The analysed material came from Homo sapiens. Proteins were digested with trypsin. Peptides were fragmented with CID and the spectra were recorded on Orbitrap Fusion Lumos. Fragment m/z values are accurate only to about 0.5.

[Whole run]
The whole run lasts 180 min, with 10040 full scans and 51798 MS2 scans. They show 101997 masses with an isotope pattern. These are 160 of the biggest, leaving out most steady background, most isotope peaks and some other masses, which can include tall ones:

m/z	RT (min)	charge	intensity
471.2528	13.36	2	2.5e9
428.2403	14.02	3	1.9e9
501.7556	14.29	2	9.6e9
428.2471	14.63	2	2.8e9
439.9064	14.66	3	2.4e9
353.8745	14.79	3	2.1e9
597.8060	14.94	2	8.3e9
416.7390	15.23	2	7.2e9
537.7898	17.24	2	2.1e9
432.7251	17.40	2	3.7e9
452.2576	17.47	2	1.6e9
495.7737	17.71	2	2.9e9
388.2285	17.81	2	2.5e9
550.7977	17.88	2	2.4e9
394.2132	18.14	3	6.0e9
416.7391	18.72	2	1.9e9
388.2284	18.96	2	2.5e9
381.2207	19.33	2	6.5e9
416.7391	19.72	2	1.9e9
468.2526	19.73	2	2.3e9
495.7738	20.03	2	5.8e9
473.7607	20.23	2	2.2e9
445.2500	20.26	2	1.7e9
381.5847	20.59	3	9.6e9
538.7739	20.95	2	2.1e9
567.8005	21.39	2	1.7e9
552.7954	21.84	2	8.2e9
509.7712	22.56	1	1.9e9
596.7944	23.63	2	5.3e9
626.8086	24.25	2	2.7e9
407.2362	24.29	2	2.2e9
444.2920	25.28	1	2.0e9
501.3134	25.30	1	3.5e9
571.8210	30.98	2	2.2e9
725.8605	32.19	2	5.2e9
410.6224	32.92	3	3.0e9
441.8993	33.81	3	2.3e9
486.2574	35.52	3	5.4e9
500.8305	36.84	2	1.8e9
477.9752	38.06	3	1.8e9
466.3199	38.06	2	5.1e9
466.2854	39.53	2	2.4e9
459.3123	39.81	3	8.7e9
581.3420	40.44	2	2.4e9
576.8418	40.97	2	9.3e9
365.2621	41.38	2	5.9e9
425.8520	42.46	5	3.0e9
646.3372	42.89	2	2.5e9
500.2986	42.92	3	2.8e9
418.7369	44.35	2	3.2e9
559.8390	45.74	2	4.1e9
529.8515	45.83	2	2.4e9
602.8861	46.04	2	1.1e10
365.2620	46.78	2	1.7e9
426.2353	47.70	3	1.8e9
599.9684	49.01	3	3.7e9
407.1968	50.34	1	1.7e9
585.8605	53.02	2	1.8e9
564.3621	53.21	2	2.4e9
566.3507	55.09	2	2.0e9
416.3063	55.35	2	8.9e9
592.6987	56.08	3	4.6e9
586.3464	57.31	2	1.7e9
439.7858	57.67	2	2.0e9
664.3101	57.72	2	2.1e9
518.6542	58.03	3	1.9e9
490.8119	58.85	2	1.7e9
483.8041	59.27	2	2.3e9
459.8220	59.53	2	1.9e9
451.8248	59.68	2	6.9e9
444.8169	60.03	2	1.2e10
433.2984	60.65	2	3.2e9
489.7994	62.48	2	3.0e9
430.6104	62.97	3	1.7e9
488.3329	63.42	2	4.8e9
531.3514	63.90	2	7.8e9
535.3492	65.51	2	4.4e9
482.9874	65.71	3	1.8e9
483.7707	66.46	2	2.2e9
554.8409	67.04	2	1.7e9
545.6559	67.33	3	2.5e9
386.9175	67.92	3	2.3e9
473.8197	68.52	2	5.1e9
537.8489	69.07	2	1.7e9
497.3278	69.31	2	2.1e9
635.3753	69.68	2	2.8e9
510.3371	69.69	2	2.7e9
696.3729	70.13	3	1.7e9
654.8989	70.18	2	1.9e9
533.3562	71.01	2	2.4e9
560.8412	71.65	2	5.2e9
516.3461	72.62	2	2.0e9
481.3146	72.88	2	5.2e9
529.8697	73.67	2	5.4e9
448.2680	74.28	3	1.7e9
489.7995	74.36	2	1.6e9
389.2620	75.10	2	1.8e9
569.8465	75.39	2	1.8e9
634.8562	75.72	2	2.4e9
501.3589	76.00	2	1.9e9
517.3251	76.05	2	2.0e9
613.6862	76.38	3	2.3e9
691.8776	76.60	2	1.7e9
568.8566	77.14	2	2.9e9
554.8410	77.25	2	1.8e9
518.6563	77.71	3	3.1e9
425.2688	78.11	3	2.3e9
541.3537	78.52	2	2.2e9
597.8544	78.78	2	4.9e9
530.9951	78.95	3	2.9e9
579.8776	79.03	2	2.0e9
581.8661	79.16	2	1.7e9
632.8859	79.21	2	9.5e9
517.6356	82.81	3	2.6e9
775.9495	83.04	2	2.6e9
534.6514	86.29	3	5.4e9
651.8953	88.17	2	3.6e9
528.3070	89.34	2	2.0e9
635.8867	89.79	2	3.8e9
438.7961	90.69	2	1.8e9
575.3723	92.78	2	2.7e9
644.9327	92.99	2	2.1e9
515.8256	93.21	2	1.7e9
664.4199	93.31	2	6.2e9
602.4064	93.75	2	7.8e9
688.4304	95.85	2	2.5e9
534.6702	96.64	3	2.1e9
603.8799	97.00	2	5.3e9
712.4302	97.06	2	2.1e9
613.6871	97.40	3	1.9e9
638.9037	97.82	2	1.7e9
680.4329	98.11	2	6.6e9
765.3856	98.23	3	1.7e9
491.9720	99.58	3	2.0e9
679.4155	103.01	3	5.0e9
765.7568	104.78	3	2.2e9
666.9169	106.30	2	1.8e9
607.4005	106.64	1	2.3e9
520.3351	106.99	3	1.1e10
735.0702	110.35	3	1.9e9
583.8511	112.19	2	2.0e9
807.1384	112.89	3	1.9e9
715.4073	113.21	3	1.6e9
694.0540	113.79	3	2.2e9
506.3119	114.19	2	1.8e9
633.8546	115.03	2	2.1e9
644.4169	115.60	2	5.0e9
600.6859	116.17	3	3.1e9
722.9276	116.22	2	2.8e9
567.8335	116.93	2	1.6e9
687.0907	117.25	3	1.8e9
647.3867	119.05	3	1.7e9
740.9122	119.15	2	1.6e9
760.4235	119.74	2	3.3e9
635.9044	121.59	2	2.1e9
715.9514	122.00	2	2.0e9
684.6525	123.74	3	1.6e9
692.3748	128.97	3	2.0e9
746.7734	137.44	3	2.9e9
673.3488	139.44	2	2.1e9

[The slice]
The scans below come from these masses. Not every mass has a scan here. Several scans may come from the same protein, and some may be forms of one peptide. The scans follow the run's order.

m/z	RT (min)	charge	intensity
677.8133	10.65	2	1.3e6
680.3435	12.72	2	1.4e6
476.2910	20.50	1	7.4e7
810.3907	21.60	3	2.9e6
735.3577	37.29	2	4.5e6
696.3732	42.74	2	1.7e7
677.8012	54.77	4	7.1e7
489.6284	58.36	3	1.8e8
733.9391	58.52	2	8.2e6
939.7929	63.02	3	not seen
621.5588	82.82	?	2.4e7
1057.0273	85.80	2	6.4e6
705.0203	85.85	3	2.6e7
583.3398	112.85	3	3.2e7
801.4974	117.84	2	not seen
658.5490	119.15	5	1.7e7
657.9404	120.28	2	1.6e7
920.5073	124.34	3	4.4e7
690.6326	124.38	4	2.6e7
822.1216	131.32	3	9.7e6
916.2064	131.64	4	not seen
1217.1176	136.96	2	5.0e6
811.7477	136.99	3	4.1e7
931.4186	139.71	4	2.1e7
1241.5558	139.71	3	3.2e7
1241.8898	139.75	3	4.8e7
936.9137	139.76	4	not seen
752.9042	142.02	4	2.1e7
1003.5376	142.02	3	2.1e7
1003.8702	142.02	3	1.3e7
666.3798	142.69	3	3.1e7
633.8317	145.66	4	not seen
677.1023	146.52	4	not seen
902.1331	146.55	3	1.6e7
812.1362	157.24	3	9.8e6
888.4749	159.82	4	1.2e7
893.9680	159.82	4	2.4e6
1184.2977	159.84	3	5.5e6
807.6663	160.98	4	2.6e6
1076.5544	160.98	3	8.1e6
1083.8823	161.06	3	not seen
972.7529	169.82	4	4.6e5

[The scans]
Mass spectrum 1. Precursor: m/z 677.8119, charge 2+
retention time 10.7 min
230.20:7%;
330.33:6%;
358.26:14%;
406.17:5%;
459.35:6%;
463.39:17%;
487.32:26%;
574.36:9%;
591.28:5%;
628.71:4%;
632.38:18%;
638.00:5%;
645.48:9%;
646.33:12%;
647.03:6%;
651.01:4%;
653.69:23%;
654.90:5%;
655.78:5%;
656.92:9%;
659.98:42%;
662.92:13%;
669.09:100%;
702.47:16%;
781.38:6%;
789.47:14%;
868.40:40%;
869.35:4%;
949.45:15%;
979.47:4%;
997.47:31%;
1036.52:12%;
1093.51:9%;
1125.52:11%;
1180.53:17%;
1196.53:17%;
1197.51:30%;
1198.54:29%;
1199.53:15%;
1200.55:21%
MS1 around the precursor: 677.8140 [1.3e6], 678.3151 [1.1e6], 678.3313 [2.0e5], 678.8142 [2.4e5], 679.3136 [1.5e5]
Annotated peaks: 406.17 is y4; 781.38 is y7; 868.40 is y8; 997.47 is y9; 358.26 is b1; 487.32 is b2; 574.36 is b3; 702.47 is b4; 789.47 is b5; 949.45 is b6; 1036.52 is b7; 1093.51 is b8; 1180.53 is b9; 979.47 is y9-H2O; 330.33 is a1; 459.35 is a2; 669.09 is parent-H2O(2+); 869.35 is y8 M+1
Match: [TMT6plex]-QESQSC[Carbamidomethyl]SGSR (very strong, 99%)
Source protein: Zinc finger FYVE domain-containing protein 26 (ZFYVE26, Q68DK2)

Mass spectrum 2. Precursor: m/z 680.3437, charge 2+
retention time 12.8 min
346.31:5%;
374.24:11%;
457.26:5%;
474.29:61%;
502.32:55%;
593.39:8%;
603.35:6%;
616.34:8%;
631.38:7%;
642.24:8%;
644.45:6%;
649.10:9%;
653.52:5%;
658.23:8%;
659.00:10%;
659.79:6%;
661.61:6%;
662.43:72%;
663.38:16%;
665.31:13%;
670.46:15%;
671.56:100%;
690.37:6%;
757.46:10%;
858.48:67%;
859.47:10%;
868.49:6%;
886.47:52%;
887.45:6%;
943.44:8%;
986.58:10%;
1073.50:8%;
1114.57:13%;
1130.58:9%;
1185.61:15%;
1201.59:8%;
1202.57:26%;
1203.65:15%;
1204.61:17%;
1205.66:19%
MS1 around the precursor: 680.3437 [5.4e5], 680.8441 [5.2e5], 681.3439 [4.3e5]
Annotated peaks: 603.35 is y6; 690.37 is y7; 858.48 is y9; 986.58 is y10; 1073.50 is y11; 374.24 is b2; 502.32 is b3; 670.46 is b5; 757.46 is b6; 886.47 is b7; 943.44 is b8; 1114.57 is b10; 1185.61 is b11; 457.26 is y5-NH3; 653.52 is b5-NH3; 868.49 is b7-H2O; 346.31 is a2; 474.29 is y5 or a3; 671.56 is parent-H2O(2+); 859.47 is y9 M+1; 887.45 is b7 M+1
Match: [TMT6plex]-GSQPASEGGNAR (very strong, 99%)
Source protein: Isoform 2 of Zinc finger FYVE domain-containing protein 21 (ZFYVE21, Q9BQ24-2)

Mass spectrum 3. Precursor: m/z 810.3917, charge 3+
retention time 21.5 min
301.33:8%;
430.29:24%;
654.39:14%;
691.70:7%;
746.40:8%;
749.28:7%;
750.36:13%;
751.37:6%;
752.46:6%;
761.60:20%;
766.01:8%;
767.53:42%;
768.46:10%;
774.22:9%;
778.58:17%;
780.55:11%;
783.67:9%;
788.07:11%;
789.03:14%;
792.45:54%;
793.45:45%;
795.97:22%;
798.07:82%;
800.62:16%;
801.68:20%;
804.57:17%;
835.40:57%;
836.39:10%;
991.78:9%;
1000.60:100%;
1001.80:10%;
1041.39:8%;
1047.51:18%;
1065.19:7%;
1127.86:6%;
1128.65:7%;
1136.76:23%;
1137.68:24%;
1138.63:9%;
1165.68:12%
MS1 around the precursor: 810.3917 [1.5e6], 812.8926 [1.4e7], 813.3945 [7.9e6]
Annotated peaks: 778.58 is y8; 835.40 is y9; 1047.51 is y11; 1000.60 is y22(2+); 1065.19 is y23(2+); 301.33 is b1; 430.29 is b2; 691.70 is b13(2+); 798.07 is b15(2+); 1041.39 is b21(2+); 767.53 is b6-H2O; 1137.68 is b11-H2O; 789.03 is b15-H2O(2+); 804.57 is parent-H2O(3+); 768.46 is b6-H2O M+1; 836.39 is y9 M+1; 1138.63 is b11-H2O M+1
Match: [TMT6plex]-AEPGSNGAGGQARPDGTPSSGSSR (strong, 90%)
Source protein: Anoctamin-8 (ANO8, Q9HCE9)

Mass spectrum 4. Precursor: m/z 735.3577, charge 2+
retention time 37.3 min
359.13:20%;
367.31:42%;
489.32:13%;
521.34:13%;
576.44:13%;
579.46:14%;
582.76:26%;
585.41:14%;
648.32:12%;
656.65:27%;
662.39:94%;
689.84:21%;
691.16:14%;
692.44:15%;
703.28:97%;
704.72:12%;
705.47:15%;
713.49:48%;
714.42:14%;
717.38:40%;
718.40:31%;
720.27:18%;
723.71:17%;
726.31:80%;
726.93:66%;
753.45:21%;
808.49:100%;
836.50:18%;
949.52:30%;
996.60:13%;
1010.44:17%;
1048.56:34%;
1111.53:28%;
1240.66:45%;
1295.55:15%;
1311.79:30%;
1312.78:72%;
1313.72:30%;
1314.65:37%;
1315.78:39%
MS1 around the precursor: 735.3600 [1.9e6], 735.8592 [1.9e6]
Annotated peaks: 521.34 is y4; 808.49 is y7; 1010.44 is y9; 1111.53 is y10; 359.13 is b1; 662.39 is b4; 836.50 is b6; 949.52 is b7; 1048.56 is b8; 1295.55 is b10; 726.31 is parent-H2O(2+)
Match: [TMT6plex]-ETSDSSLVC[Carbamidomethyl]SR (very strong, 99%)
Source protein: EGF domain-specific O-linked N-acetylglucosamine transferase (EOGT, Q5NDL2)

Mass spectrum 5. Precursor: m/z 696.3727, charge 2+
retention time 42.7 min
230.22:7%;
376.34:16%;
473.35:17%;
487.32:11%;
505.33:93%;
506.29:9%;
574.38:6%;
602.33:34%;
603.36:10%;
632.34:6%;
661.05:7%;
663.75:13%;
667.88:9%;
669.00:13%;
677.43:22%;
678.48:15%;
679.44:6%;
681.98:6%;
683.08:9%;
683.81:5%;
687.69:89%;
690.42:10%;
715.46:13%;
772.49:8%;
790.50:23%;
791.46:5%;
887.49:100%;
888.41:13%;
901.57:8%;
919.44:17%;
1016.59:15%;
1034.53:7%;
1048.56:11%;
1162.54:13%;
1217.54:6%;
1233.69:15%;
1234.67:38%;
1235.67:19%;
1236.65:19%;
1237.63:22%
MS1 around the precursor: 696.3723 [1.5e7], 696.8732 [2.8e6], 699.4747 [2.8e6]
Annotated peaks: 376.34 is y1; 505.33 is y2; 677.43 is y4; 790.50 is y5; 919.44 is y6; 1048.56 is y7; 473.35 is b2; 602.33 is b3; 715.46 is b4; 887.49 is b6; 1016.59 is b7; 487.32 is y2-H2O; 901.57 is y6-H2O; 574.38 is a3; 687.69 is parent-H2O(2+); 506.29 is y2 M+1; 791.46 is y5 M+1; 888.41 is b6 M+1
Match: [TMT6plex]-NEELGDEK[TMT6plex] (very strong, 99%)
Source protein: Leucine-rich repeat and calponin homology domain-containing protein 2 (LRCH2, Q5VUJ6)

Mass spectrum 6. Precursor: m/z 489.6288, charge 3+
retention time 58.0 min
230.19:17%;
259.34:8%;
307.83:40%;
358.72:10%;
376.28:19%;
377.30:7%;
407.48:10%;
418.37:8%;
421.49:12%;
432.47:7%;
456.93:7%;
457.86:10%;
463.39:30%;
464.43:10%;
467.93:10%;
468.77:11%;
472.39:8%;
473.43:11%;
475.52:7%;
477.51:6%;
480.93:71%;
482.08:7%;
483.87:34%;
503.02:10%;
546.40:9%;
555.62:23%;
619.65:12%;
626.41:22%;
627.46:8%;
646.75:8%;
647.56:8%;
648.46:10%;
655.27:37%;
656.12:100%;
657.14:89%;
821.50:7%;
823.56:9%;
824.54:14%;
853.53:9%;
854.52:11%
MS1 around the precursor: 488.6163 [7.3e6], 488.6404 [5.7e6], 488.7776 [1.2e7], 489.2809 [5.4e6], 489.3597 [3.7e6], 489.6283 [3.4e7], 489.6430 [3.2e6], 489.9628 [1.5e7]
Annotated peaks: 376.28 is y1; 463.39 is y2; 626.41 is y3; 853.53 is y6; 307.83 is b3(2+); 421.49 is b6(2+); 503.02 is b7(2+); 546.40 is b8(2+); 823.56 is b6-H2O; 483.87 is parent-H2O(3+); 464.43 is y2 M+1; 627.46 is y3 M+1
Match: [TMT6plex]-LRDVGAYSK[TMT6plex] (very strong, 98%)
Source protein: Plectin (PLEC, Q15149)

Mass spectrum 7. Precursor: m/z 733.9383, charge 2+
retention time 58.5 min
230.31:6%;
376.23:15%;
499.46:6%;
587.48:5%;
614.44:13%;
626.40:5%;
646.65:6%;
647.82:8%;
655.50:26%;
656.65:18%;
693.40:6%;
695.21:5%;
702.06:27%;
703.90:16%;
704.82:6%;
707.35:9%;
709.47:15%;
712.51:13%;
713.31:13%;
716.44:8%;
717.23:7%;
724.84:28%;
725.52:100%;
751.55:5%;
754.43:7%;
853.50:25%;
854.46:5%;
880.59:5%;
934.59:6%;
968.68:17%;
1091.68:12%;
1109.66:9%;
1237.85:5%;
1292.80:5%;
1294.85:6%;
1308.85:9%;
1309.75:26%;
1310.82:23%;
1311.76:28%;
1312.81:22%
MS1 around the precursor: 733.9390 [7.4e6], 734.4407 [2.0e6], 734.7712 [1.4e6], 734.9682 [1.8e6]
The same neutral mass as scan 6, in a different charge state. The peaks in common include that scan's y1, y3 and y6.
Annotated peaks: 376.23 is y1; 626.40 is y3; 754.43 is y5; 853.50 is y6; 968.68 is y7; 499.46 is b2; 614.44 is b3; 713.31 is b4; 1091.68 is b8; 724.84 is parent-H2O(2+); 854.46 is y6 M+1
Match: [TMT6plex]-LRDVGAYSK[TMT6plex] (very strong, 99%)
Source protein: Plectin (PLEC, Q15149)

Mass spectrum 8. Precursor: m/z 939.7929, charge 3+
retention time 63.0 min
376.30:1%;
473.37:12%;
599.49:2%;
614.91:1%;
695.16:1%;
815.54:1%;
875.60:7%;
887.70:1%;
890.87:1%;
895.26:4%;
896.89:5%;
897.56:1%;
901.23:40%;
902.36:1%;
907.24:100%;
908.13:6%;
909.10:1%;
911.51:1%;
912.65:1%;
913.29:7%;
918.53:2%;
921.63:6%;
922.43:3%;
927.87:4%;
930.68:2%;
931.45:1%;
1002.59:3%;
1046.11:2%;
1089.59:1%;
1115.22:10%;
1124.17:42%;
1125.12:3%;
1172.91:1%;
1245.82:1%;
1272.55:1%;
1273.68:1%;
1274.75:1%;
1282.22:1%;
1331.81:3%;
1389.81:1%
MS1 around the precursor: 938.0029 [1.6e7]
Annotated peaks: 473.37 is y2; 1331.81 is b10; 1046.11 is b15(2+); 1124.17 is b17-H3PO4(2+); 907.24 is parent-H3PO4(3+)
Match: [TMT6plex]-AQAVSEEEEEEEGK[TMT6plex]SSS[Phospho]PK[TMT6plex] (strong, 90%) or [TMT6plex]-AQAVSEEEEEEEGK[TMT6plex]SS[Phospho]SPK[TMT6plex] (very weak, 5%)
Source protein: ATP-dependent RNA helicase DDX24 (DDX24, Q9GZR7)

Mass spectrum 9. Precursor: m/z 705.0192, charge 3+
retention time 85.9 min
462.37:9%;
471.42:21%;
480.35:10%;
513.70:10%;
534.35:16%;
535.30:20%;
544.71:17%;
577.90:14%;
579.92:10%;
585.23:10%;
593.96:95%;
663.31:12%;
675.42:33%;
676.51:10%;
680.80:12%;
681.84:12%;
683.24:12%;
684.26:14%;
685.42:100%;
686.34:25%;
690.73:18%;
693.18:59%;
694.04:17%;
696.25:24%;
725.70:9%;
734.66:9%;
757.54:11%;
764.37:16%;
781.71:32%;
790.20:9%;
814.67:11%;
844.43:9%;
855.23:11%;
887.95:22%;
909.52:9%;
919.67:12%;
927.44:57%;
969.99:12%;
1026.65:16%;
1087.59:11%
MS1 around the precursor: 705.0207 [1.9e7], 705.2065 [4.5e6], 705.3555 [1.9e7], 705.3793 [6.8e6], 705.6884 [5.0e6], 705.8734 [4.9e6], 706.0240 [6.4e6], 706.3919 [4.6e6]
Annotated peaks: 534.35 is y4; 663.31 is y5; 764.37 is y6; 927.44 is y7; 1026.65 is y8; 513.70 is y8(2+); 577.90 is y9(2+); 757.54 is b5; 1087.59 is b8; 593.96 is b9(2+); 675.42 is b10(2+); 855.23 is b13(2+); 919.67 is b14(2+); 969.99 is b15(2+); 535.30 is b8-H2O(2+); 781.71 is b12-H2O(2+)
Match: [TMT6plex]-AEVVETTQVYTEEETR (strong, 90%)
Source protein: Plectin (PLEC, Q15149)

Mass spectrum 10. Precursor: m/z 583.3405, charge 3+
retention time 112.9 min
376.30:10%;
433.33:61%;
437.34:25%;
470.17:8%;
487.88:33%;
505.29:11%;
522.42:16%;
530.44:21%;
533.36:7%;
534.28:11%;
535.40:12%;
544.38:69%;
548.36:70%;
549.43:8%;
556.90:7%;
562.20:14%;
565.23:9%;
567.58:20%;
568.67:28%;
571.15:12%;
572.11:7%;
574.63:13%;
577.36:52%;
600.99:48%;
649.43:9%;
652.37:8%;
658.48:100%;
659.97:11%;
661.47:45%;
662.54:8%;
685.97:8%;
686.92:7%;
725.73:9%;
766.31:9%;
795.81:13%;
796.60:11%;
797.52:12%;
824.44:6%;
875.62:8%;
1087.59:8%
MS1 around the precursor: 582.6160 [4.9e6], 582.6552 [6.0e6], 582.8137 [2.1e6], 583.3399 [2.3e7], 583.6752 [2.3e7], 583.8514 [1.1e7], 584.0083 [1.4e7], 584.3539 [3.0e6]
Annotated peaks: 376.30 is y1; 433.33 is y2; 548.36 is y3; 661.47 is y4; 875.62 is y6; 437.34 is b5(2+); 487.88 is b6(2+); 1087.59 is b7; 544.38 is b7(2+); 600.99 is b8(2+); 658.48 is b9(2+); 535.40 is b7-H2O(2+); 649.43 is b9-H2O(2+); 530.44 is a3 or y3-H2O; 577.36 is parent-H2O(3+); 549.43 is y3 M+1; 662.54 is y4 M+1
Match: [TMT6plex]-RATWETILDGK[TMT6plex] (very strong, 99%)
Source protein: Polycomb protein SUZ12 (SUZ12, Q15022)

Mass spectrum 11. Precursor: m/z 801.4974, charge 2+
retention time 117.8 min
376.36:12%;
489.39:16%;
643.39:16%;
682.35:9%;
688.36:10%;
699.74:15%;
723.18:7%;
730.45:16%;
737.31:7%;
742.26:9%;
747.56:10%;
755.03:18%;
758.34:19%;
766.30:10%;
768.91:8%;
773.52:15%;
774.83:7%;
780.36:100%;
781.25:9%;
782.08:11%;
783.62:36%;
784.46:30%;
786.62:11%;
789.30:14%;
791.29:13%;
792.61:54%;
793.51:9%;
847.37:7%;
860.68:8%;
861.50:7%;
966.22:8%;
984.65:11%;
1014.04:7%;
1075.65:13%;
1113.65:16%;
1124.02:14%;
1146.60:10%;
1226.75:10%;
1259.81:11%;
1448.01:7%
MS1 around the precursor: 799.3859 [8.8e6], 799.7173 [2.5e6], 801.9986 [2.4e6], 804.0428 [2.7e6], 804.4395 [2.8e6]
Annotated peaks: 376.36 is y1; 489.39 is y2; 747.56 is y4; 860.68 is y5; 1075.65 is y7; 1146.60 is y8; 1259.81 is y9; 984.65 is b7; 1113.65 is b8; 1226.75 is b9; 730.45 is y4-NH3; 792.61 is parent-H2O(2+)
Match: [TMT6plex]-LLASQLEEIK[TMT6plex] (strong, 95%)
Source protein: Leucine zipper protein 1 (LUZP1, Q86V48)

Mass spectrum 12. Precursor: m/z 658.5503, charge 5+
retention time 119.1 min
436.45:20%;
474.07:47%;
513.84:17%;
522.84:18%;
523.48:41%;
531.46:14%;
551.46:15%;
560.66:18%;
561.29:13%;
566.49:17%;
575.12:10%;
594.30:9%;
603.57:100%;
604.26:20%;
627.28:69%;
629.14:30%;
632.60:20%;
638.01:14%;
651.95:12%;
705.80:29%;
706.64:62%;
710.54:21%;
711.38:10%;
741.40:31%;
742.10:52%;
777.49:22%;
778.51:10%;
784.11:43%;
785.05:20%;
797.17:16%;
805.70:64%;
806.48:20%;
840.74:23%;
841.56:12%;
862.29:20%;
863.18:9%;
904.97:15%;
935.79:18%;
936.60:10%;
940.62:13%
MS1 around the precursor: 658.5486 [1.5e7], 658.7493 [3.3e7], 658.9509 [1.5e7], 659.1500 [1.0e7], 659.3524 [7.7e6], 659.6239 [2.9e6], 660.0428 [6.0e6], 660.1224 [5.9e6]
Annotated peaks: 777.49 is y6; 632.60 is y8(2+); 741.40 is y10(2+); 805.70 is y11(2+); 862.29 is y12(2+); 935.79 is y13(2+); 627.28 is b3; 710.54 is b10(2+); 784.11 is b11(2+); 840.74 is b12(2+); 603.57 is b13(3+); 778.51 is y6 M+1
Match: [TMT6plex]-MEHVQADHELFLQAFEK[TMT6plex]PTQIYR (strong, 85%) or something unlisted (very weak, 15%)
Source protein: Polycomb protein SUZ12 (SUZ12, Q15022)

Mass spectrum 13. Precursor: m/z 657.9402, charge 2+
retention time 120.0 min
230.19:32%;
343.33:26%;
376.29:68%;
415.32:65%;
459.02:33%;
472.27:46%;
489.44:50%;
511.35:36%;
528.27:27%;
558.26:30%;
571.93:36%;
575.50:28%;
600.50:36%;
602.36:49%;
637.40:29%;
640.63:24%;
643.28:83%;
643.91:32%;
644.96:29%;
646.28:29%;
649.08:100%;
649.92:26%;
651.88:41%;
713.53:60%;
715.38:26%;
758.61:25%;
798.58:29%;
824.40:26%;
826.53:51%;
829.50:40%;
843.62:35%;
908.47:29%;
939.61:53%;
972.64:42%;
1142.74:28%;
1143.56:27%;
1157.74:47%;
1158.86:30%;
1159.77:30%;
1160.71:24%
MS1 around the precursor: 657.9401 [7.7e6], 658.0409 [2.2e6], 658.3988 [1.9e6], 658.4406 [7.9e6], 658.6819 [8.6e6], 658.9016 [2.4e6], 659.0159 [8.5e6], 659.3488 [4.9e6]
Annotated peaks: 376.29 is y1; 489.44 is y2; 602.36 is y3; 843.62 is y5; 972.64 is y6; 343.33 is b1; 472.27 is b2; 600.50 is b3; 713.53 is b4; 826.53 is b5; 939.61 is b6; 798.58 is a5; 649.08 is parent-H2O(2+)
Match: [TMT6plex]-LEQLILK[TMT6plex] (strong, 85%) or [TMT6plex]-LEQLLIK[TMT6plex] (very weak, 15%)
Source protein: 60S ribosomal export protein NMD3 (NMD3, Q96D46) (or a close relative)

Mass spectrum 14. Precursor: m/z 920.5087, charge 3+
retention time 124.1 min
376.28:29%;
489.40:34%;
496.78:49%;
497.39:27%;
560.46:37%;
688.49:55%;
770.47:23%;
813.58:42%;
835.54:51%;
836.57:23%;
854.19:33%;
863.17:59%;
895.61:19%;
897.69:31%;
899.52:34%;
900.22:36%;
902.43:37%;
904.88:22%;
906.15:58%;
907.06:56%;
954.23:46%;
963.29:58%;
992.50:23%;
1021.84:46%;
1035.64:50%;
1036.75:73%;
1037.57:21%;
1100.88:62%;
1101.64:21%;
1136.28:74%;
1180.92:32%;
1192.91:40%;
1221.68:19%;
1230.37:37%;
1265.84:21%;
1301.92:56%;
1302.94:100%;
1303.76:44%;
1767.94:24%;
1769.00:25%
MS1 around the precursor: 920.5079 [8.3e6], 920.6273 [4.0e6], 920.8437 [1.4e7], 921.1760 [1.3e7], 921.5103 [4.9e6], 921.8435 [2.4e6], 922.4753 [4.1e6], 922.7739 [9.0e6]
Annotated peaks: 376.28 is y1; 489.40 is y2; 560.46 is y3; 688.49 is y4; 835.54 is y5; 1035.64 is y7; 1221.68 is y9; 1767.94 is y14; 1180.92 is y19(2+); 1230.37 is y20(2+); 992.50 is b7; 496.78 is b7(2+); 813.58 is b13(2+); 863.17 is b14(2+); 963.29 is b16(2+); 1036.75 is b17(2+); 1100.88 is b18(2+); 1136.28 is b19(2+); 1192.91 is b20(2+); 854.19 is b14-H2O(2+); 897.69 is b15-H2O(2+); 954.23 is b16-H2O(2+); 836.57 is y5 M+1; 1769.00 is y14 M+1
Match: [TMT6plex]-AVTGYRDPYTGQSVSLFQALK[TMT6plex] (very strong, 99%)
Source protein: Plectin (PLEC, Q15149)

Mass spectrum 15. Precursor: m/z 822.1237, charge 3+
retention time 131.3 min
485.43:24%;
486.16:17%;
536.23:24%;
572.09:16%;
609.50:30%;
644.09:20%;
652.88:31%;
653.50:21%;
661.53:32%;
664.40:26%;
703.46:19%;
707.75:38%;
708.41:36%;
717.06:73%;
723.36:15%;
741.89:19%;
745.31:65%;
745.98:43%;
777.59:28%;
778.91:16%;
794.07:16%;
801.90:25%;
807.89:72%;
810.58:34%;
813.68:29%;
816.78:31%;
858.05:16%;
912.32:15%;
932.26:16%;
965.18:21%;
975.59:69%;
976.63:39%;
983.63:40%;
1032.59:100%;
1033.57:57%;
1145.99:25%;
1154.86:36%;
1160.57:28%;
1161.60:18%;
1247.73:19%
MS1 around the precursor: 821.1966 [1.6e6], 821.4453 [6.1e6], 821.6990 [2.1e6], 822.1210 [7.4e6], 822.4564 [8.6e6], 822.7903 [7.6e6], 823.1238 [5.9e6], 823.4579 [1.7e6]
Annotated peaks: 536.23 is y4; 664.40 is y5; 777.59 is y6; 975.59 is y8; 1032.59 is y9; 1160.57 is y10; 1247.73 is y11; 983.63 is y17(2+); 485.43 is b6(2+); 609.50 is b8(2+); 652.88 is b9(2+); 717.06 is b10(2+); 745.31 is b11(2+); 794.07 is b12(2+); 965.18 is b15(2+); 1145.99 is b18(2+); 644.09 is b9-H2O(2+); 976.63 is y8 M+1; 1033.57 is y9 M+1; 1161.60 is y10 M+1
Match: [TMT6plex]-RLPPFETFSQGPTLQFTLR (very strong, 99%)
Source protein: Polycomb protein SUZ12 (SUZ12, Q15022)

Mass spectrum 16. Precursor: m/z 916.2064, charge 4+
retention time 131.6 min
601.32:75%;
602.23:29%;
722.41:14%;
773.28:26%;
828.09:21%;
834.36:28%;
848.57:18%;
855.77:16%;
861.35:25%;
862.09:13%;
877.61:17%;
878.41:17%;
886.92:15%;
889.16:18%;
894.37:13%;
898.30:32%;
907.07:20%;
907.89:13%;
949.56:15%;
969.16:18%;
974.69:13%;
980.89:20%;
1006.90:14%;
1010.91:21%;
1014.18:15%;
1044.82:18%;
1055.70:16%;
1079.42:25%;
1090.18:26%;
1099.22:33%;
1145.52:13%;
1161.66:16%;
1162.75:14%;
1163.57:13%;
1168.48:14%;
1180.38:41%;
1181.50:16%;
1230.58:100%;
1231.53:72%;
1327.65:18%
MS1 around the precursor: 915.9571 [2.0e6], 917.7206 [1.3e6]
Annotated peaks: 848.57 is y7; 1079.42 is y9; 1180.38 is y10; 1327.65 is y11; 834.36 is y19(3+); 722.41 is b4; 949.56 is b6; 1161.66 is b8; 1055.70 is b14(2+); 1099.22 is b15(2+); 1230.58 is b9-H2O; 1090.18 is b15-H2O(2+); 1162.75 is b8 M+1; 1181.50 is y10 M+1; 1231.53 is b9-H2O M+1
Match: [TMT6plex]-MFVDLNPDSDK[TMT6plex]IIYSHFTC[Carbamidomethyl]ATDTENIR selected as M+1 (strong, 90%)
Source protein: Guanine nucleotide-binding protein subunit alpha-11 (GNA11, P29992) (or a close relative)

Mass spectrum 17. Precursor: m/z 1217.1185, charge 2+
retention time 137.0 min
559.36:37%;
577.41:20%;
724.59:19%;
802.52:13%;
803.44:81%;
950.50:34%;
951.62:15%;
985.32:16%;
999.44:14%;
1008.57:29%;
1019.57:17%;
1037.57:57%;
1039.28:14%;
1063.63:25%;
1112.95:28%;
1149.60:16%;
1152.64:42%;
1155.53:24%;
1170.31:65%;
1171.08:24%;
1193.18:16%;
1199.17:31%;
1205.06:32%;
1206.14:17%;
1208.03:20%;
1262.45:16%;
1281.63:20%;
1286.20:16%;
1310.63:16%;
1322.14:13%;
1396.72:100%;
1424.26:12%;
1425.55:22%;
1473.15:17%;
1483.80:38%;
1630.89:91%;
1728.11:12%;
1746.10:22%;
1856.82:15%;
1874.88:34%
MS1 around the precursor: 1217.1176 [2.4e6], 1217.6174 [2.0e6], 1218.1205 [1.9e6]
Annotated peaks: 577.41 is y4; 724.59 is y5; 1008.57 is y9; 1152.64 is y11; 1396.72 is y13; 1483.80 is y14; 1630.89 is y15; 1874.88 is y17; 559.36 is b3; 803.44 is b5; 950.50 is b6; 1037.57 is b7; 1281.63 is b9; 1856.82 is b16; 1019.57 is b7-H2O; 1310.63 is a10; 1208.03 is parent-H2O(2+)
Match: [TMT6plex]-LTDEDFSPFGSGGGLFSGGK[TMT6plex] (very strong, 99%)
Source protein: WASH complex subunit 2A (WASHC2A, Q641Q2) (or a close relative)

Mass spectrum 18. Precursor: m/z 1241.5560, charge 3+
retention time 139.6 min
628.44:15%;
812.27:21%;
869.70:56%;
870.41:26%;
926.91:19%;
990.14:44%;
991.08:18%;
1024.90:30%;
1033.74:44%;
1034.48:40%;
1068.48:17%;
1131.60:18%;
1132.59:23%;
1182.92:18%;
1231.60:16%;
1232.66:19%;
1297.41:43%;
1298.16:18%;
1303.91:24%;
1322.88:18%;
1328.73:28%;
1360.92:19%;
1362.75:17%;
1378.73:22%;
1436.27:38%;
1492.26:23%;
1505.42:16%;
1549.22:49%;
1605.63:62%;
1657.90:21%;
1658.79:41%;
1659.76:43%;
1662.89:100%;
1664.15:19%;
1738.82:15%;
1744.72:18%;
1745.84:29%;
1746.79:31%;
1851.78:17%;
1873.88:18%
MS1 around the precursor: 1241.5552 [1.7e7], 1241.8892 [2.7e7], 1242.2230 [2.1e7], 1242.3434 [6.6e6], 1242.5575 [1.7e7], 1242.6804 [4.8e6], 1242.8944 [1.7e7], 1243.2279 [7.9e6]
Annotated peaks: 628.44 is y5; 1068.48 is y9; 1231.60 is y10; 1360.92 is y11; 1657.90 is y14; 1744.72 is y15; 812.27 is b12(2+); 869.70 is b13(2+); 990.14 is b15(2+); 1033.74 is b16(2+); 1605.63 is b12-NH3; 1024.90 is b16-H2O(2+) or b16-NH3(2+)
Match: [TMT6plex]-HDDSSDNFC[Carbamidomethyl]EADDIQSPEAEYVDLLLNPER (strong, 90%)
Source protein: ERO1-like protein alpha (ERO1A, Q96HE7)

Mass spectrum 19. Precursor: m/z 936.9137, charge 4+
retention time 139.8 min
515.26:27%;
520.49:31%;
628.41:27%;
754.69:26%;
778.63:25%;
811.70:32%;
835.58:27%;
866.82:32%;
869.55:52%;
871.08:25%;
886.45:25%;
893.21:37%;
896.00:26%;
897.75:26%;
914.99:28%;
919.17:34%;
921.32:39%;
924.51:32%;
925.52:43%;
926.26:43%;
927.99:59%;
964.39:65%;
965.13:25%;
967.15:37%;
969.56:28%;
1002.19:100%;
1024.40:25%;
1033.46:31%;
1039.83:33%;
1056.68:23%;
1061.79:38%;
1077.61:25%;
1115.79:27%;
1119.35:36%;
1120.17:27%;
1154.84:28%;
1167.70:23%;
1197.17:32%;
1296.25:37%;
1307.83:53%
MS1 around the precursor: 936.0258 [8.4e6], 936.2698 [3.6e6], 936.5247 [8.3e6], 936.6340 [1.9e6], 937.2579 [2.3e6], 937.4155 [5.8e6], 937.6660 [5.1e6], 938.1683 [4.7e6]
Annotated peaks: 515.26 is y4; 628.41 is y5; 969.56 is y8; 1061.79 is y18(2+); 1119.35 is y19(2+); 1154.84 is y20(2+); 886.45 is b6; 754.69 is b11(2+); 869.55 is b13(2+); 1033.46 is b16(2+); 1024.40 is b16-H2O(2+)
Match: [TMT6plex]-HDDSSDNFC[Carbamidomethyl]EADDIQSPEAEYVDLLLNPER with a sodium ion in place of a proton (+21.982 Da) (unlocalised) (weak, 40%) or something unlisted (weak, 60%)
Source protein: ERO1-like protein alpha (ERO1A, Q96HE7), if the peptide is right

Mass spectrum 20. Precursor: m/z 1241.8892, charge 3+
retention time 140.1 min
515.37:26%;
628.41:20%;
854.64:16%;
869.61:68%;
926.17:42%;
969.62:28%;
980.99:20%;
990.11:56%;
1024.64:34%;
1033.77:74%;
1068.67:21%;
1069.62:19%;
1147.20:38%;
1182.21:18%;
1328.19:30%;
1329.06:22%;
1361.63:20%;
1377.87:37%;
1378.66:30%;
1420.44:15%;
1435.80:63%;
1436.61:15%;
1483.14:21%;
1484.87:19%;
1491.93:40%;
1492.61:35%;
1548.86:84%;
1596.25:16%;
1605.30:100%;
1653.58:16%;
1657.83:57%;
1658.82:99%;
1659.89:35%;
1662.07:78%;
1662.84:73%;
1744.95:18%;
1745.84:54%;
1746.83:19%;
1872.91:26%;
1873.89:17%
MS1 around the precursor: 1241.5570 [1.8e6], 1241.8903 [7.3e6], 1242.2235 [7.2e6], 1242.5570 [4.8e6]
Relative to scan 18, the neutral mass is about 1.00 Da heavier. Shared peaks include that scan's b16(2+), y5, y9, y14 and y15.
Annotated peaks: 515.37 is y4; 628.41 is y5; 854.64 is y7; 969.62 is y8; 1068.67 is y9; 1657.83 is y14; 1744.95 is y15; 1872.91 is y16; 1033.77 is b16(2+); 1147.20 is b18(2+); 1377.87 is b22(2+); 1435.80 is b23(2+); 1491.93 is b24(2+); 1548.86 is b25(2+); 1605.30 is b26(2+); 1662.07 is b27(2+); 1483.14 is b24-H2O(2+); 1596.25 is b26-H2O(2+); 1873.89 is y16 M+1
Match: [TMT6plex]-HDDSSDN[Deamidated]FC[Carbamidomethyl]EADDIQSPEAEYVDLLLNPER (moderate, 70%) or [TMT6plex]-HDDSSDNFC[Carbamidomethyl]EADDIQ[Deamidated]SPEAEYVDLLLNPER (very weak, 5%) or something unlisted (very weak, 25%)
Source protein: ERO1-like protein alpha (ERO1A, Q96HE7), if the peptide is right

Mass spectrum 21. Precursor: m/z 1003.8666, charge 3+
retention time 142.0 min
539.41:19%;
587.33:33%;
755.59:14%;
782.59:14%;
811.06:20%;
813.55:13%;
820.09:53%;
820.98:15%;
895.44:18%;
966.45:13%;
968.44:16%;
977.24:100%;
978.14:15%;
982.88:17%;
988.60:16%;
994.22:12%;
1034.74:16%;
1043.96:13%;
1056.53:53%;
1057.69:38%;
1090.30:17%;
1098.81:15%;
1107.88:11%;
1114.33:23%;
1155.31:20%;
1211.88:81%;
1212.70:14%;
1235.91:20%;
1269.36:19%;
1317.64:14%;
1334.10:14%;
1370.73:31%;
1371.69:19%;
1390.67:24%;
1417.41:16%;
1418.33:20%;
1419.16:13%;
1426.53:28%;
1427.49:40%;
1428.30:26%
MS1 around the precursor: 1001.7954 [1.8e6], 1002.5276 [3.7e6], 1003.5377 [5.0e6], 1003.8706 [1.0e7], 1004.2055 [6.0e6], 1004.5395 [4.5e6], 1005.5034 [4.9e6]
Annotated peaks: 539.41 is y2; 782.59 is y4; 895.44 is y5; 755.59 is y8(2+); 820.09 is y9(2+); 977.24 is y12(2+); 1211.88 is y16(2+); 1334.10 is y18(2+); 587.33 is b3; 813.55 is b5; 1056.53 is b7; 994.22 is b13(2+); 1317.64 is b18(2+); 811.06 is y9-H2O(2+); 1090.30 is y14-H2O(2+); 1057.69 is b7 M+1
Match: [TMT6plex]-LEDLLQDAQ[Deamidated]DEK[TMT6plex]EQLNEYK[TMT6plex] (moderate, 65%) or [TMT6plex]-LEDLLQ[Deamidated]DAQDEK[TMT6plex]EQLNEYK[TMT6plex] (very weak, 25%) or something unlisted (very weak, 10%)
Source protein: Plectin (PLEC, Q15149)

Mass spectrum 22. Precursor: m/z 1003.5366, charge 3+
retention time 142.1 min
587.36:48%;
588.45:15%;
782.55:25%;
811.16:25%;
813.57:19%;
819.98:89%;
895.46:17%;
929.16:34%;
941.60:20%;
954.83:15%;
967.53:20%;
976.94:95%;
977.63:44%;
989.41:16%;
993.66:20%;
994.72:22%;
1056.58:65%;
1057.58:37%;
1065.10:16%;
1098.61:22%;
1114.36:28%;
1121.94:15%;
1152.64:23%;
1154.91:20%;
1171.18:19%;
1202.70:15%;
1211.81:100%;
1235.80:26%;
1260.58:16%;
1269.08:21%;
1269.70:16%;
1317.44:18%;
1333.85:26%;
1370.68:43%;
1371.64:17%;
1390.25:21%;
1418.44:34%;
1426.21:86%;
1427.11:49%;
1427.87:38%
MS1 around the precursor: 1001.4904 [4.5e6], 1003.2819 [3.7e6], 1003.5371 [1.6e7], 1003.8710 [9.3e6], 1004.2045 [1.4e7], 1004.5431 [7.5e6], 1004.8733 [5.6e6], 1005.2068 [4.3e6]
Annotated peaks: 782.55 is y4; 895.46 is y5; 1152.64 is y7; 819.98 is y9(2+); 976.94 is y12(2+); 1098.61 is y14(2+); 1211.81 is y16(2+); 1269.08 is y17(2+); 1333.85 is y18(2+); 587.36 is b3; 813.57 is b5; 941.60 is b6; 1056.58 is b7; 1370.68 is b10; 929.16 is b12(2+); 993.66 is b13(2+); 1114.36 is b15(2+); 1171.18 is b16(2+); 1235.80 is b17(2+); 1317.44 is b18(2+); 811.16 is y9-H2O(2+); 1202.70 is y16-H2O(2+); 588.45 is b3 M+1; 1371.64 is b10 M+1
Match: [TMT6plex]-LEDLLQDAQDEK[TMT6plex]EQLNEYK[TMT6plex] (very strong, 99%)
Source protein: Plectin (PLEC, Q15149)

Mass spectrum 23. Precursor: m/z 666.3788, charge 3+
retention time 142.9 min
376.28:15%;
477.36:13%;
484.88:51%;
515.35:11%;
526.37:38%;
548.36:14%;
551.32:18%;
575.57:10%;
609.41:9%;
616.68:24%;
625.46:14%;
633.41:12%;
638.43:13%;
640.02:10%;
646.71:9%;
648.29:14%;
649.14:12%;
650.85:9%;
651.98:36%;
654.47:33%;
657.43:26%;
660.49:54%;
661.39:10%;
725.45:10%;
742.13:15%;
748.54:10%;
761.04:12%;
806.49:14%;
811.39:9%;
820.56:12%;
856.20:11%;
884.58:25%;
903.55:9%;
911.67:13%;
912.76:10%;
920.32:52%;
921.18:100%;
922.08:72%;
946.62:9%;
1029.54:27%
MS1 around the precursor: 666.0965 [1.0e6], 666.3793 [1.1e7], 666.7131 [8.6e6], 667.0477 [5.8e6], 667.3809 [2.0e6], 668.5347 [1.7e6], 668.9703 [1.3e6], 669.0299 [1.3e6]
Annotated peaks: none made
Match: no peptide assigned

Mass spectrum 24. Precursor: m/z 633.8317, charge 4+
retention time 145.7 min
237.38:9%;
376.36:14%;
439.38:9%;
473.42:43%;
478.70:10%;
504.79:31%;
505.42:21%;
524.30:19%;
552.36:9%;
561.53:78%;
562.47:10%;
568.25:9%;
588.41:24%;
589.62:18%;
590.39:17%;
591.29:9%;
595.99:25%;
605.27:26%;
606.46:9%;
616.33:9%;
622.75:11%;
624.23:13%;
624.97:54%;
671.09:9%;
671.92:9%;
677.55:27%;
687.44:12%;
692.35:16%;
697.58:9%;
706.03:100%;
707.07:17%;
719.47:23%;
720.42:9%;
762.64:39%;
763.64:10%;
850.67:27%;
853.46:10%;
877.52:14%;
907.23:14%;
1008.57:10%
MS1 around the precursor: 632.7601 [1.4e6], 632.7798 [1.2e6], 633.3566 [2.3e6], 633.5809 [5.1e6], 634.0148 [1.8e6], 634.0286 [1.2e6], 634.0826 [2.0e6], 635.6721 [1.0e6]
Annotated peaks: 376.36 is y1; 473.42 is y2; 237.38 is y2(2+); 588.41 is y3; 719.47 is y4; 595.99 is y8(2+); 677.55 is y9(2+); 706.03 is y10(2+); 762.64 is y11(2+); 877.52 is b6; 1008.57 is b7; 504.79 is b7(2+); 561.53 is b8(2+); 850.67 is b13(2+); 907.23 is b14(2+); 720.42 is y4 M+1
Match: [TMT6plex]-ADAIYNMIGYPNFIMDPK[TMT6plex] selected as M+1 (very strong, 99%)
Source protein: Endothelin-converting enzyme 1 (ECE1, P42892)

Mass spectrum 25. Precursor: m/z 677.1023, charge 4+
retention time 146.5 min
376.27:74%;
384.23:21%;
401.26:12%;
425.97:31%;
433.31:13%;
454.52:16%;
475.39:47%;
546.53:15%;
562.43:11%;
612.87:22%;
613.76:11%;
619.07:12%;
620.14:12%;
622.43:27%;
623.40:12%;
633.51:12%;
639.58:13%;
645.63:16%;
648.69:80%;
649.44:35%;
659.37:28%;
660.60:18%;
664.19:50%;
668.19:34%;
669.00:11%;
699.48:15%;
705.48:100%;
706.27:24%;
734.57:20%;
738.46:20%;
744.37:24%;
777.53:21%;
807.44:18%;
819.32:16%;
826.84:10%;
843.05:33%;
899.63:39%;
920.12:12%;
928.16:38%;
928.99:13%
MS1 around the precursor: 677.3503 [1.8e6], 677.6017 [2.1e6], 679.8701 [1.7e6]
Annotated peaks: 376.27 is y1; 475.39 is y2; 622.43 is y3; 425.97 is y5(2+); 454.52 is y6(2+); 546.53 is y8(2+); 620.14 is y9(2+); 648.69 is y10(2+); 819.32 is y13(2+); 807.44 is b12(2+); 843.05 is b13(2+); 899.63 is b14(2+); 928.16 is b15(2+); 623.40 is y3 M+1
Match: [TMT6plex]-FC[Carbamidomethyl]VSDTENNLGFALGPMFVK[TMT6plex] selected as M+1 (strong, 90%)
Source protein: Endothelin-converting enzyme 1 (ECE1, P42892)

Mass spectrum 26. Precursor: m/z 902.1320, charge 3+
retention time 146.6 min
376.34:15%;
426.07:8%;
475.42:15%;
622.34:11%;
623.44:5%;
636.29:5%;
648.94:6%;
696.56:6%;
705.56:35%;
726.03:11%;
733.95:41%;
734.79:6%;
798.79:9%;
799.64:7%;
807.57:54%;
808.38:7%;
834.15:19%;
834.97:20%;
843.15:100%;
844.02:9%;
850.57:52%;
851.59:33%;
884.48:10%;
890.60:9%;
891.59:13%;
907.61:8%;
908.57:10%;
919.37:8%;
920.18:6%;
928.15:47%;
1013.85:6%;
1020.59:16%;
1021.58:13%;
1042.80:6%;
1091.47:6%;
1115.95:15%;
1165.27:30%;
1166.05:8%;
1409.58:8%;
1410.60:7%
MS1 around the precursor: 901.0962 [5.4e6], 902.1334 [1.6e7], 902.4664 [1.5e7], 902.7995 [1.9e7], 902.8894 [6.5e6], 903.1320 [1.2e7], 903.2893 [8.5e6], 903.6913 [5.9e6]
Annotated peaks: 376.34 is y1; 475.42 is y2; 622.34 is y3; 850.57 is y5; 426.07 is y5(2+); 907.61 is y6; 1020.59 is y7; 636.29 is b3; 1409.58 is b10; 733.95 is b11(2+); 807.57 is b12(2+); 843.15 is b13(2+); 928.15 is b15(2+); 1115.95 is b18(2+); 1165.27 is b19(2+); 834.15 is b13-H2O(2+); 890.60 is y6-NH3 or b14-H2O(2+); 623.44 is y3 M+1; 851.59 is y5 M+1; 1021.58 is y7 M+1; 1410.60 is b10 M+1
Match: [TMT6plex]-FC[Carbamidomethyl]VSDTENNLGFALGPMFVK[TMT6plex] (strong, 90%)
Source protein: Endothelin-converting enzyme 1 (ECE1, P42892)

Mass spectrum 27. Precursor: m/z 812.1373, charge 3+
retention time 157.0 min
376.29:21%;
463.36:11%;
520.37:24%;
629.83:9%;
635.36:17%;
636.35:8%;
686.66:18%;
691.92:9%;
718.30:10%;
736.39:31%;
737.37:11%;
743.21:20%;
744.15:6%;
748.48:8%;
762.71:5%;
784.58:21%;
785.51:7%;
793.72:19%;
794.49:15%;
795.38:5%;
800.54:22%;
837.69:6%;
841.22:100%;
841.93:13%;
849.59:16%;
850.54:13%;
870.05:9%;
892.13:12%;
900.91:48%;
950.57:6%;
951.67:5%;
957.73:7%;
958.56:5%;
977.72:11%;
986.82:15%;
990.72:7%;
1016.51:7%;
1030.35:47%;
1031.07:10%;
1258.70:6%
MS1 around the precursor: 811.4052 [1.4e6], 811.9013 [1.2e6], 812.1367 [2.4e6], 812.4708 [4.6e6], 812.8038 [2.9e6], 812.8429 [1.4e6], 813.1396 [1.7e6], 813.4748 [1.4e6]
Annotated peaks: 376.29 is y1; 463.36 is y2; 520.37 is y3; 635.36 is y4; 736.39 is y5; 849.59 is y6; 950.57 is y7; 1258.70 is b9; 629.83 is b9(2+); 686.66 is b10(2+); 743.21 is b11(2+); 793.72 is b12(2+); 900.91 is b14(2+); 986.82 is b16(2+); 1030.35 is b17(2+); 784.58 is b12-H2O(2+); 841.22 is b13-H2O(2+); 977.72 is b16-H2O(2+) or b6; 636.35 is y4 M+1; 737.37 is y5 M+1
Match: [TMT6plex]-NPFFLEPAIIITITDGSK[TMT6plex] (very strong, 99%)
Source protein: Integrator complex subunit 6 (INTS6, Q9UL03)

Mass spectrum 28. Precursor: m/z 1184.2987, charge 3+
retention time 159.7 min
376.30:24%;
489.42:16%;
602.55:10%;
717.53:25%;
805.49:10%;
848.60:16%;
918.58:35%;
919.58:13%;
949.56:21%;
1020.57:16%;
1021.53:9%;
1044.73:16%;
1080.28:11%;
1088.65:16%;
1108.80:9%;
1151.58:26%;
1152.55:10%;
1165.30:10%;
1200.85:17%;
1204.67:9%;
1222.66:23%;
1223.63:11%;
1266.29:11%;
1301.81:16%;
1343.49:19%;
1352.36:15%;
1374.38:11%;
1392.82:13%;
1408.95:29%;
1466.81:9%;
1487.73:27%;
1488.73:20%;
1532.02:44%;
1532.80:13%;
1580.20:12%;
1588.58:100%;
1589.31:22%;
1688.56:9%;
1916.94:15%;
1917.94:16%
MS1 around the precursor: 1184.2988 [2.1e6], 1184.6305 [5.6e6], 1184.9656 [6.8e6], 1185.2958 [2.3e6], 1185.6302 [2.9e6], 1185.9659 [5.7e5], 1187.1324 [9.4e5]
Annotated peaks: 376.30 is y1; 489.42 is y2; 717.53 is y4; 848.60 is y5; 949.56 is y6; 1020.57 is y7; 1151.58 is y8; 1222.66 is y9; 1392.82 is y11; 805.49 is b5; 918.58 is b6; 1088.65 is b8; 1487.73 is b12; 1916.94 is b16; 1044.73 is b18(2+); 1108.80 is b20(2+); 1165.30 is b21(2+); 1200.85 is b22(2+); 1266.29 is b23(2+); 1301.81 is b24(2+); 1352.36 is b25(2+); 1532.02 is b28(2+); 1588.58 is b29(2+); 1204.67 is y9-H2O; 1343.49 is b25-H2O(2+); 1408.95 is b26-H2O(2+); 602.55 is y3 or b9(2+); 1080.28 is b19(2+) or y19-H2O(2+); 919.58 is b6 M+1; 1021.53 is y7 M+1; 1152.55 is y8 M+1; 1223.63 is y9 M+1; 1488.73 is b12 M+1; 1917.94 is b16 M+1
Match: [TMT6plex]-ANLNYIGLDGNIGC[Carbamidomethyl]LVNGAGLAMATMDIIK[TMT6plex] (very strong, 99%)
Source protein: Succinate--CoA ligase [ADP-forming] subunit beta, mitochondrial (SUCLA2, Q9P2R7)

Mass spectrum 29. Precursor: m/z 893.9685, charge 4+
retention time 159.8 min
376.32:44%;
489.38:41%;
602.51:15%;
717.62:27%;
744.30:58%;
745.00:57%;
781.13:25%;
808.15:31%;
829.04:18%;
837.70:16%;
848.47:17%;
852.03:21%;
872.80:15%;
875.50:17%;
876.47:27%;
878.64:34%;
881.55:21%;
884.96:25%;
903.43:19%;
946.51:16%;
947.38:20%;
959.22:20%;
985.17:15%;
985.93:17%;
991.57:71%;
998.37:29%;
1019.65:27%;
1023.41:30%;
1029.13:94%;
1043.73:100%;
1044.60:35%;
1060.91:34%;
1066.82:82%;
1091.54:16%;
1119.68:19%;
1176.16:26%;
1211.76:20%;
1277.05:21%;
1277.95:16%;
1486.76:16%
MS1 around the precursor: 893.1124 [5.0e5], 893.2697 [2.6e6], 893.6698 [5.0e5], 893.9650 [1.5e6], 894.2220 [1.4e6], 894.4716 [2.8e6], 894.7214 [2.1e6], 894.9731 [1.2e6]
Annotated peaks: none made
Match: unassigned

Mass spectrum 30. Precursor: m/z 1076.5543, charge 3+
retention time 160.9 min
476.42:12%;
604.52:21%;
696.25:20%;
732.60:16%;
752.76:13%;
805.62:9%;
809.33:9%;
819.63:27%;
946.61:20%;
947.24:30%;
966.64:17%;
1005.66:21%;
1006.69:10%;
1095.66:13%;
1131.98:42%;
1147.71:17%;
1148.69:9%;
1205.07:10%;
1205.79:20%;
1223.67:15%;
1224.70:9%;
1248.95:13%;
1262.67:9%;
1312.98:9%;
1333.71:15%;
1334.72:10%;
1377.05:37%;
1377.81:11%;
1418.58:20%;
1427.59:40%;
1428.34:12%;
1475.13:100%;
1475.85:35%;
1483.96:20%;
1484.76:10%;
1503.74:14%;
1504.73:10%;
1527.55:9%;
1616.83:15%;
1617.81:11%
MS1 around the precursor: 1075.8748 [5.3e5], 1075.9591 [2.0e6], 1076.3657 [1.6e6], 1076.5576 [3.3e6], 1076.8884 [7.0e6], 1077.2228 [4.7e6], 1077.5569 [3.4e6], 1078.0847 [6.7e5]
Annotated peaks: 476.42 is y4; 604.52 is y5; 732.60 is y6; 819.63 is y7; 966.64 is y8; 1095.66 is y9; 1223.67 is y10; 805.62 is b5; 1005.66 is b7; 1147.71 is b9; 1262.67 is b10; 1333.71 is b11; 1503.74 is b13; 752.76 is b13(2+); 1616.83 is b14; 809.33 is b14(2+); 946.61 is b16(2+); 1131.98 is b19(2+); 1205.07 is b20(2+); 1248.95 is b21(2+); 1312.98 is b22(2+); 1377.05 is b23(2+); 1427.59 is b24(2+); 1527.55 is b26(2+); 1418.58 is b24-H2O(2+); 1475.13 is b25-H2O(2+); 1483.96 is y12 or b25(2+); 1006.69 is b7 M+1; 1148.69 is b9 M+1; 1224.70 is y10 M+1; 1334.72 is b11 M+1; 1504.73 is b13 M+1; 1617.81 is b14 M+1
Match: [TMT6plex]-SSQSWSLAADAGLLQFLQEFSQQTISR (very strong, 99%)
Source protein: WASH complex subunit 2A (WASHC2A, Q641Q2) (or a close relative)

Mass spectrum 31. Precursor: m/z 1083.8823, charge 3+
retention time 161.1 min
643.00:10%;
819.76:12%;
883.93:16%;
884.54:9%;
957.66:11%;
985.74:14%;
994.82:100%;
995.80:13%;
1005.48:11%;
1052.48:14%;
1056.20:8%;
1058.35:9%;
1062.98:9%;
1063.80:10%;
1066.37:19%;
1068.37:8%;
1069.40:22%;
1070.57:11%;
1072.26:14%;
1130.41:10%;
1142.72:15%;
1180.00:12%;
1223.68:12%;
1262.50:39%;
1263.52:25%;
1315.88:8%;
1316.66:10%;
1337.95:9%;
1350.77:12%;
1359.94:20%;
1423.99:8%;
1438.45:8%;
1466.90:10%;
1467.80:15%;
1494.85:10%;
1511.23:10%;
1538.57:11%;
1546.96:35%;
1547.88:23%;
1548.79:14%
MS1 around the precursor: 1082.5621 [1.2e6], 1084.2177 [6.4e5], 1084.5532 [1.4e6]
Annotated peaks: none made
Match: unidentified

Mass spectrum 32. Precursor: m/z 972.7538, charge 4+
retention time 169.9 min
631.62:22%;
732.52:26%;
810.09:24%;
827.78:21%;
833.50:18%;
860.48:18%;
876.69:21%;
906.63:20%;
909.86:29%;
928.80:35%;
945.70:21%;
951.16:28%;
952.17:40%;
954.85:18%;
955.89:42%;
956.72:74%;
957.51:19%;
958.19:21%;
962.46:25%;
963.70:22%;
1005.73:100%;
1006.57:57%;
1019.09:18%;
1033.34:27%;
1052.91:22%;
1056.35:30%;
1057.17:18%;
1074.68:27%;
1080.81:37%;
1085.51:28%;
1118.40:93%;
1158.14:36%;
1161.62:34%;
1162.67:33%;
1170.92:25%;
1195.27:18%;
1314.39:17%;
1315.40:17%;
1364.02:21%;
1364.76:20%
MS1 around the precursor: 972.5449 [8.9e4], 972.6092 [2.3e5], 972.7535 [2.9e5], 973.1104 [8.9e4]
Annotated peaks: none made
Match: no peptide assigned

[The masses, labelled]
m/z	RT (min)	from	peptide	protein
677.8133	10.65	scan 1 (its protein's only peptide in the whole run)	[TMT6plex]-QESQSC[Carbamidomethyl]SGSR	ZFYVE26 (rests on one peptide)
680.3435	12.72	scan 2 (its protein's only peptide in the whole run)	[TMT6plex]-GSQPASEGGNAR	ZFYVE21 (rests on one peptide)
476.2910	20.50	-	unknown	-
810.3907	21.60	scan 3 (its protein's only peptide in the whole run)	[TMT6plex]-AEPGSNGAGGQARPDGTPSSGSSR	ANO8 (rests on one peptide)
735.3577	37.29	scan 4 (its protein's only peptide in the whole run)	[TMT6plex]-ETSDSSLVC[Carbamidomethyl]SR	EOGT (rests on one peptide)
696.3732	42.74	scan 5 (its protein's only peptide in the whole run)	[TMT6plex]-NEELGDEK[TMT6plex]	LRCH2 (rests on one peptide)
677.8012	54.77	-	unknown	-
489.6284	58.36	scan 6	[TMT6plex]-LRDVGAYSK[TMT6plex]	PLEC
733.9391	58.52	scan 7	[TMT6plex]-LRDVGAYSK[TMT6plex]	PLEC
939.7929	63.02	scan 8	[TMT6plex]-AQAVSEEEEEEEGK[TMT6plex]SSS[Phospho]PK[TMT6plex] (site uncertain)	DDX24
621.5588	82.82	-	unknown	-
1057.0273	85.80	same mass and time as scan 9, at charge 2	[TMT6plex]-AEVVETTQVYTEEETR	PLEC
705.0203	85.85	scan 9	[TMT6plex]-AEVVETTQVYTEEETR	PLEC
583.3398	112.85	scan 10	[TMT6plex]-RATWETILDGK[TMT6plex]	SUZ12
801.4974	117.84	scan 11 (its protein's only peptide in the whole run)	[TMT6plex]-LLASQLEEIK[TMT6plex]	LUZP1 (rests on one peptide)
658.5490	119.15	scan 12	[TMT6plex]-MEHVQADHELFLQAFEK[TMT6plex]PTQIYR	SUZ12
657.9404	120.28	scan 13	[TMT6plex]-LEQLILK[TMT6plex]	NMD3 (or a close relative)
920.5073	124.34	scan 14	[TMT6plex]-AVTGYRDPYTGQSVSLFQALK[TMT6plex]	PLEC
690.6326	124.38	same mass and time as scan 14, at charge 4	[TMT6plex]-AVTGYRDPYTGQSVSLFQALK[TMT6plex]	PLEC
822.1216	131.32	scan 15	[TMT6plex]-RLPPFETFSQGPTLQFTLR	SUZ12
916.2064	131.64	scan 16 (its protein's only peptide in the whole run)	[TMT6plex]-MFVDLNPDSDK[TMT6plex]IIYSHFTC[Carbamidomethyl]ATDTENIR selected as M+1	GNA11 (or a close relative) (rests on one peptide)
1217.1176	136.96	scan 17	[TMT6plex]-LTDEDFSPFGSGGGLFSGGK[TMT6plex]	WASHC2A (or a close relative)
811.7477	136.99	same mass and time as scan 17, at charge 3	[TMT6plex]-LTDEDFSPFGSGGGLFSGGK[TMT6plex]	WASHC2A (or a close relative)
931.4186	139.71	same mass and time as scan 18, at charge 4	[TMT6plex]-HDDSSDNFC[Carbamidomethyl]EADDIQSPEAEYVDLLLNPER	ERO1A
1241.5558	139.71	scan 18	[TMT6plex]-HDDSSDNFC[Carbamidomethyl]EADDIQSPEAEYVDLLLNPER	ERO1A
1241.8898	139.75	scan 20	[TMT6plex]-HDDSSDN[Deamidated]FC[Carbamidomethyl]EADDIQSPEAEYVDLLLNPER (uncertain)	ERO1A, if the peptide is right
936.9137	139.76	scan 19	[TMT6plex]-HDDSSDNFC[Carbamidomethyl]EADDIQSPEAEYVDLLLNPER + a sodium ion in place of a proton (+21.982 Da) (site open) (only a guess)	ERO1A, if the peptide is right
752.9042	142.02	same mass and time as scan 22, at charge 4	[TMT6plex]-LEDLLQDAQDEK[TMT6plex]EQLNEYK[TMT6plex]	PLEC
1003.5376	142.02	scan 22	[TMT6plex]-LEDLLQDAQDEK[TMT6plex]EQLNEYK[TMT6plex]	PLEC
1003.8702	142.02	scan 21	[TMT6plex]-LEDLLQDAQ[Deamidated]DEK[TMT6plex]EQLNEYK[TMT6plex] (site uncertain)	PLEC
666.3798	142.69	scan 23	unknown	-
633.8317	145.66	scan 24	[TMT6plex]-ADAIYNMIGYPNFIMDPK[TMT6plex] selected as M+1	ECE1
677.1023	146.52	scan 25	[TMT6plex]-FC[Carbamidomethyl]VSDTENNLGFALGPMFVK[TMT6plex] selected as M+1	ECE1
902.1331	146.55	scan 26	[TMT6plex]-FC[Carbamidomethyl]VSDTENNLGFALGPMFVK[TMT6plex]	ECE1
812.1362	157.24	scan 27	[TMT6plex]-NPFFLEPAIIITITDGSK[TMT6plex]	INTS6
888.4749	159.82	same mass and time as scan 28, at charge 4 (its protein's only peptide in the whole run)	[TMT6plex]-ANLNYIGLDGNIGC[Carbamidomethyl]LVNGAGLAMATMDIIK[TMT6plex]	SUCLA2 (rests on one peptide)
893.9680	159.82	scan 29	unknown	-
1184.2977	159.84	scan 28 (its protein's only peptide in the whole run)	[TMT6plex]-ANLNYIGLDGNIGC[Carbamidomethyl]LVNGAGLAMATMDIIK[TMT6plex]	SUCLA2 (rests on one peptide)
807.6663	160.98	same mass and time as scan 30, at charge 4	[TMT6plex]-SSQSWSLAADAGLLQFLQEFSQQTISR	WASHC2A (or a close relative)
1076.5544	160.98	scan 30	[TMT6plex]-SSQSWSLAADAGLLQFLQEFSQQTISR	WASHC2A (or a close relative)
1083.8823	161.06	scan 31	unknown	-
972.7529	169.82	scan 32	unknown	-

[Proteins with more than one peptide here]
- Scans 6, 7, 9, 14, 21 and 22: 4 peptides of Plectin (PLEC, Q15149). These scans cover residues 897-915, 3238-3258, 3686-3701 and 4562-4570 of its 4684 residues.
- Scans 10, 12 and 15: 3 peptides of Polycomb protein SUZ12 (SUZ12, Q15022). These scans cover residues 76-98 and 331-360 of its 739 residues.
- Scans 17 and 30: 2 peptides of WASH complex subunit 2A (WASHC2A, Q641Q2). These scans cover residues 31-57 and 346-365 of its 1341 residues. Each could also come from a close relative.
- Scans 24, 25 and 26: 2 peptides of Endothelin-converting enzyme 1 (ECE1, P42892). These scans cover residues 434-453 and 497-514 of its 770 residues.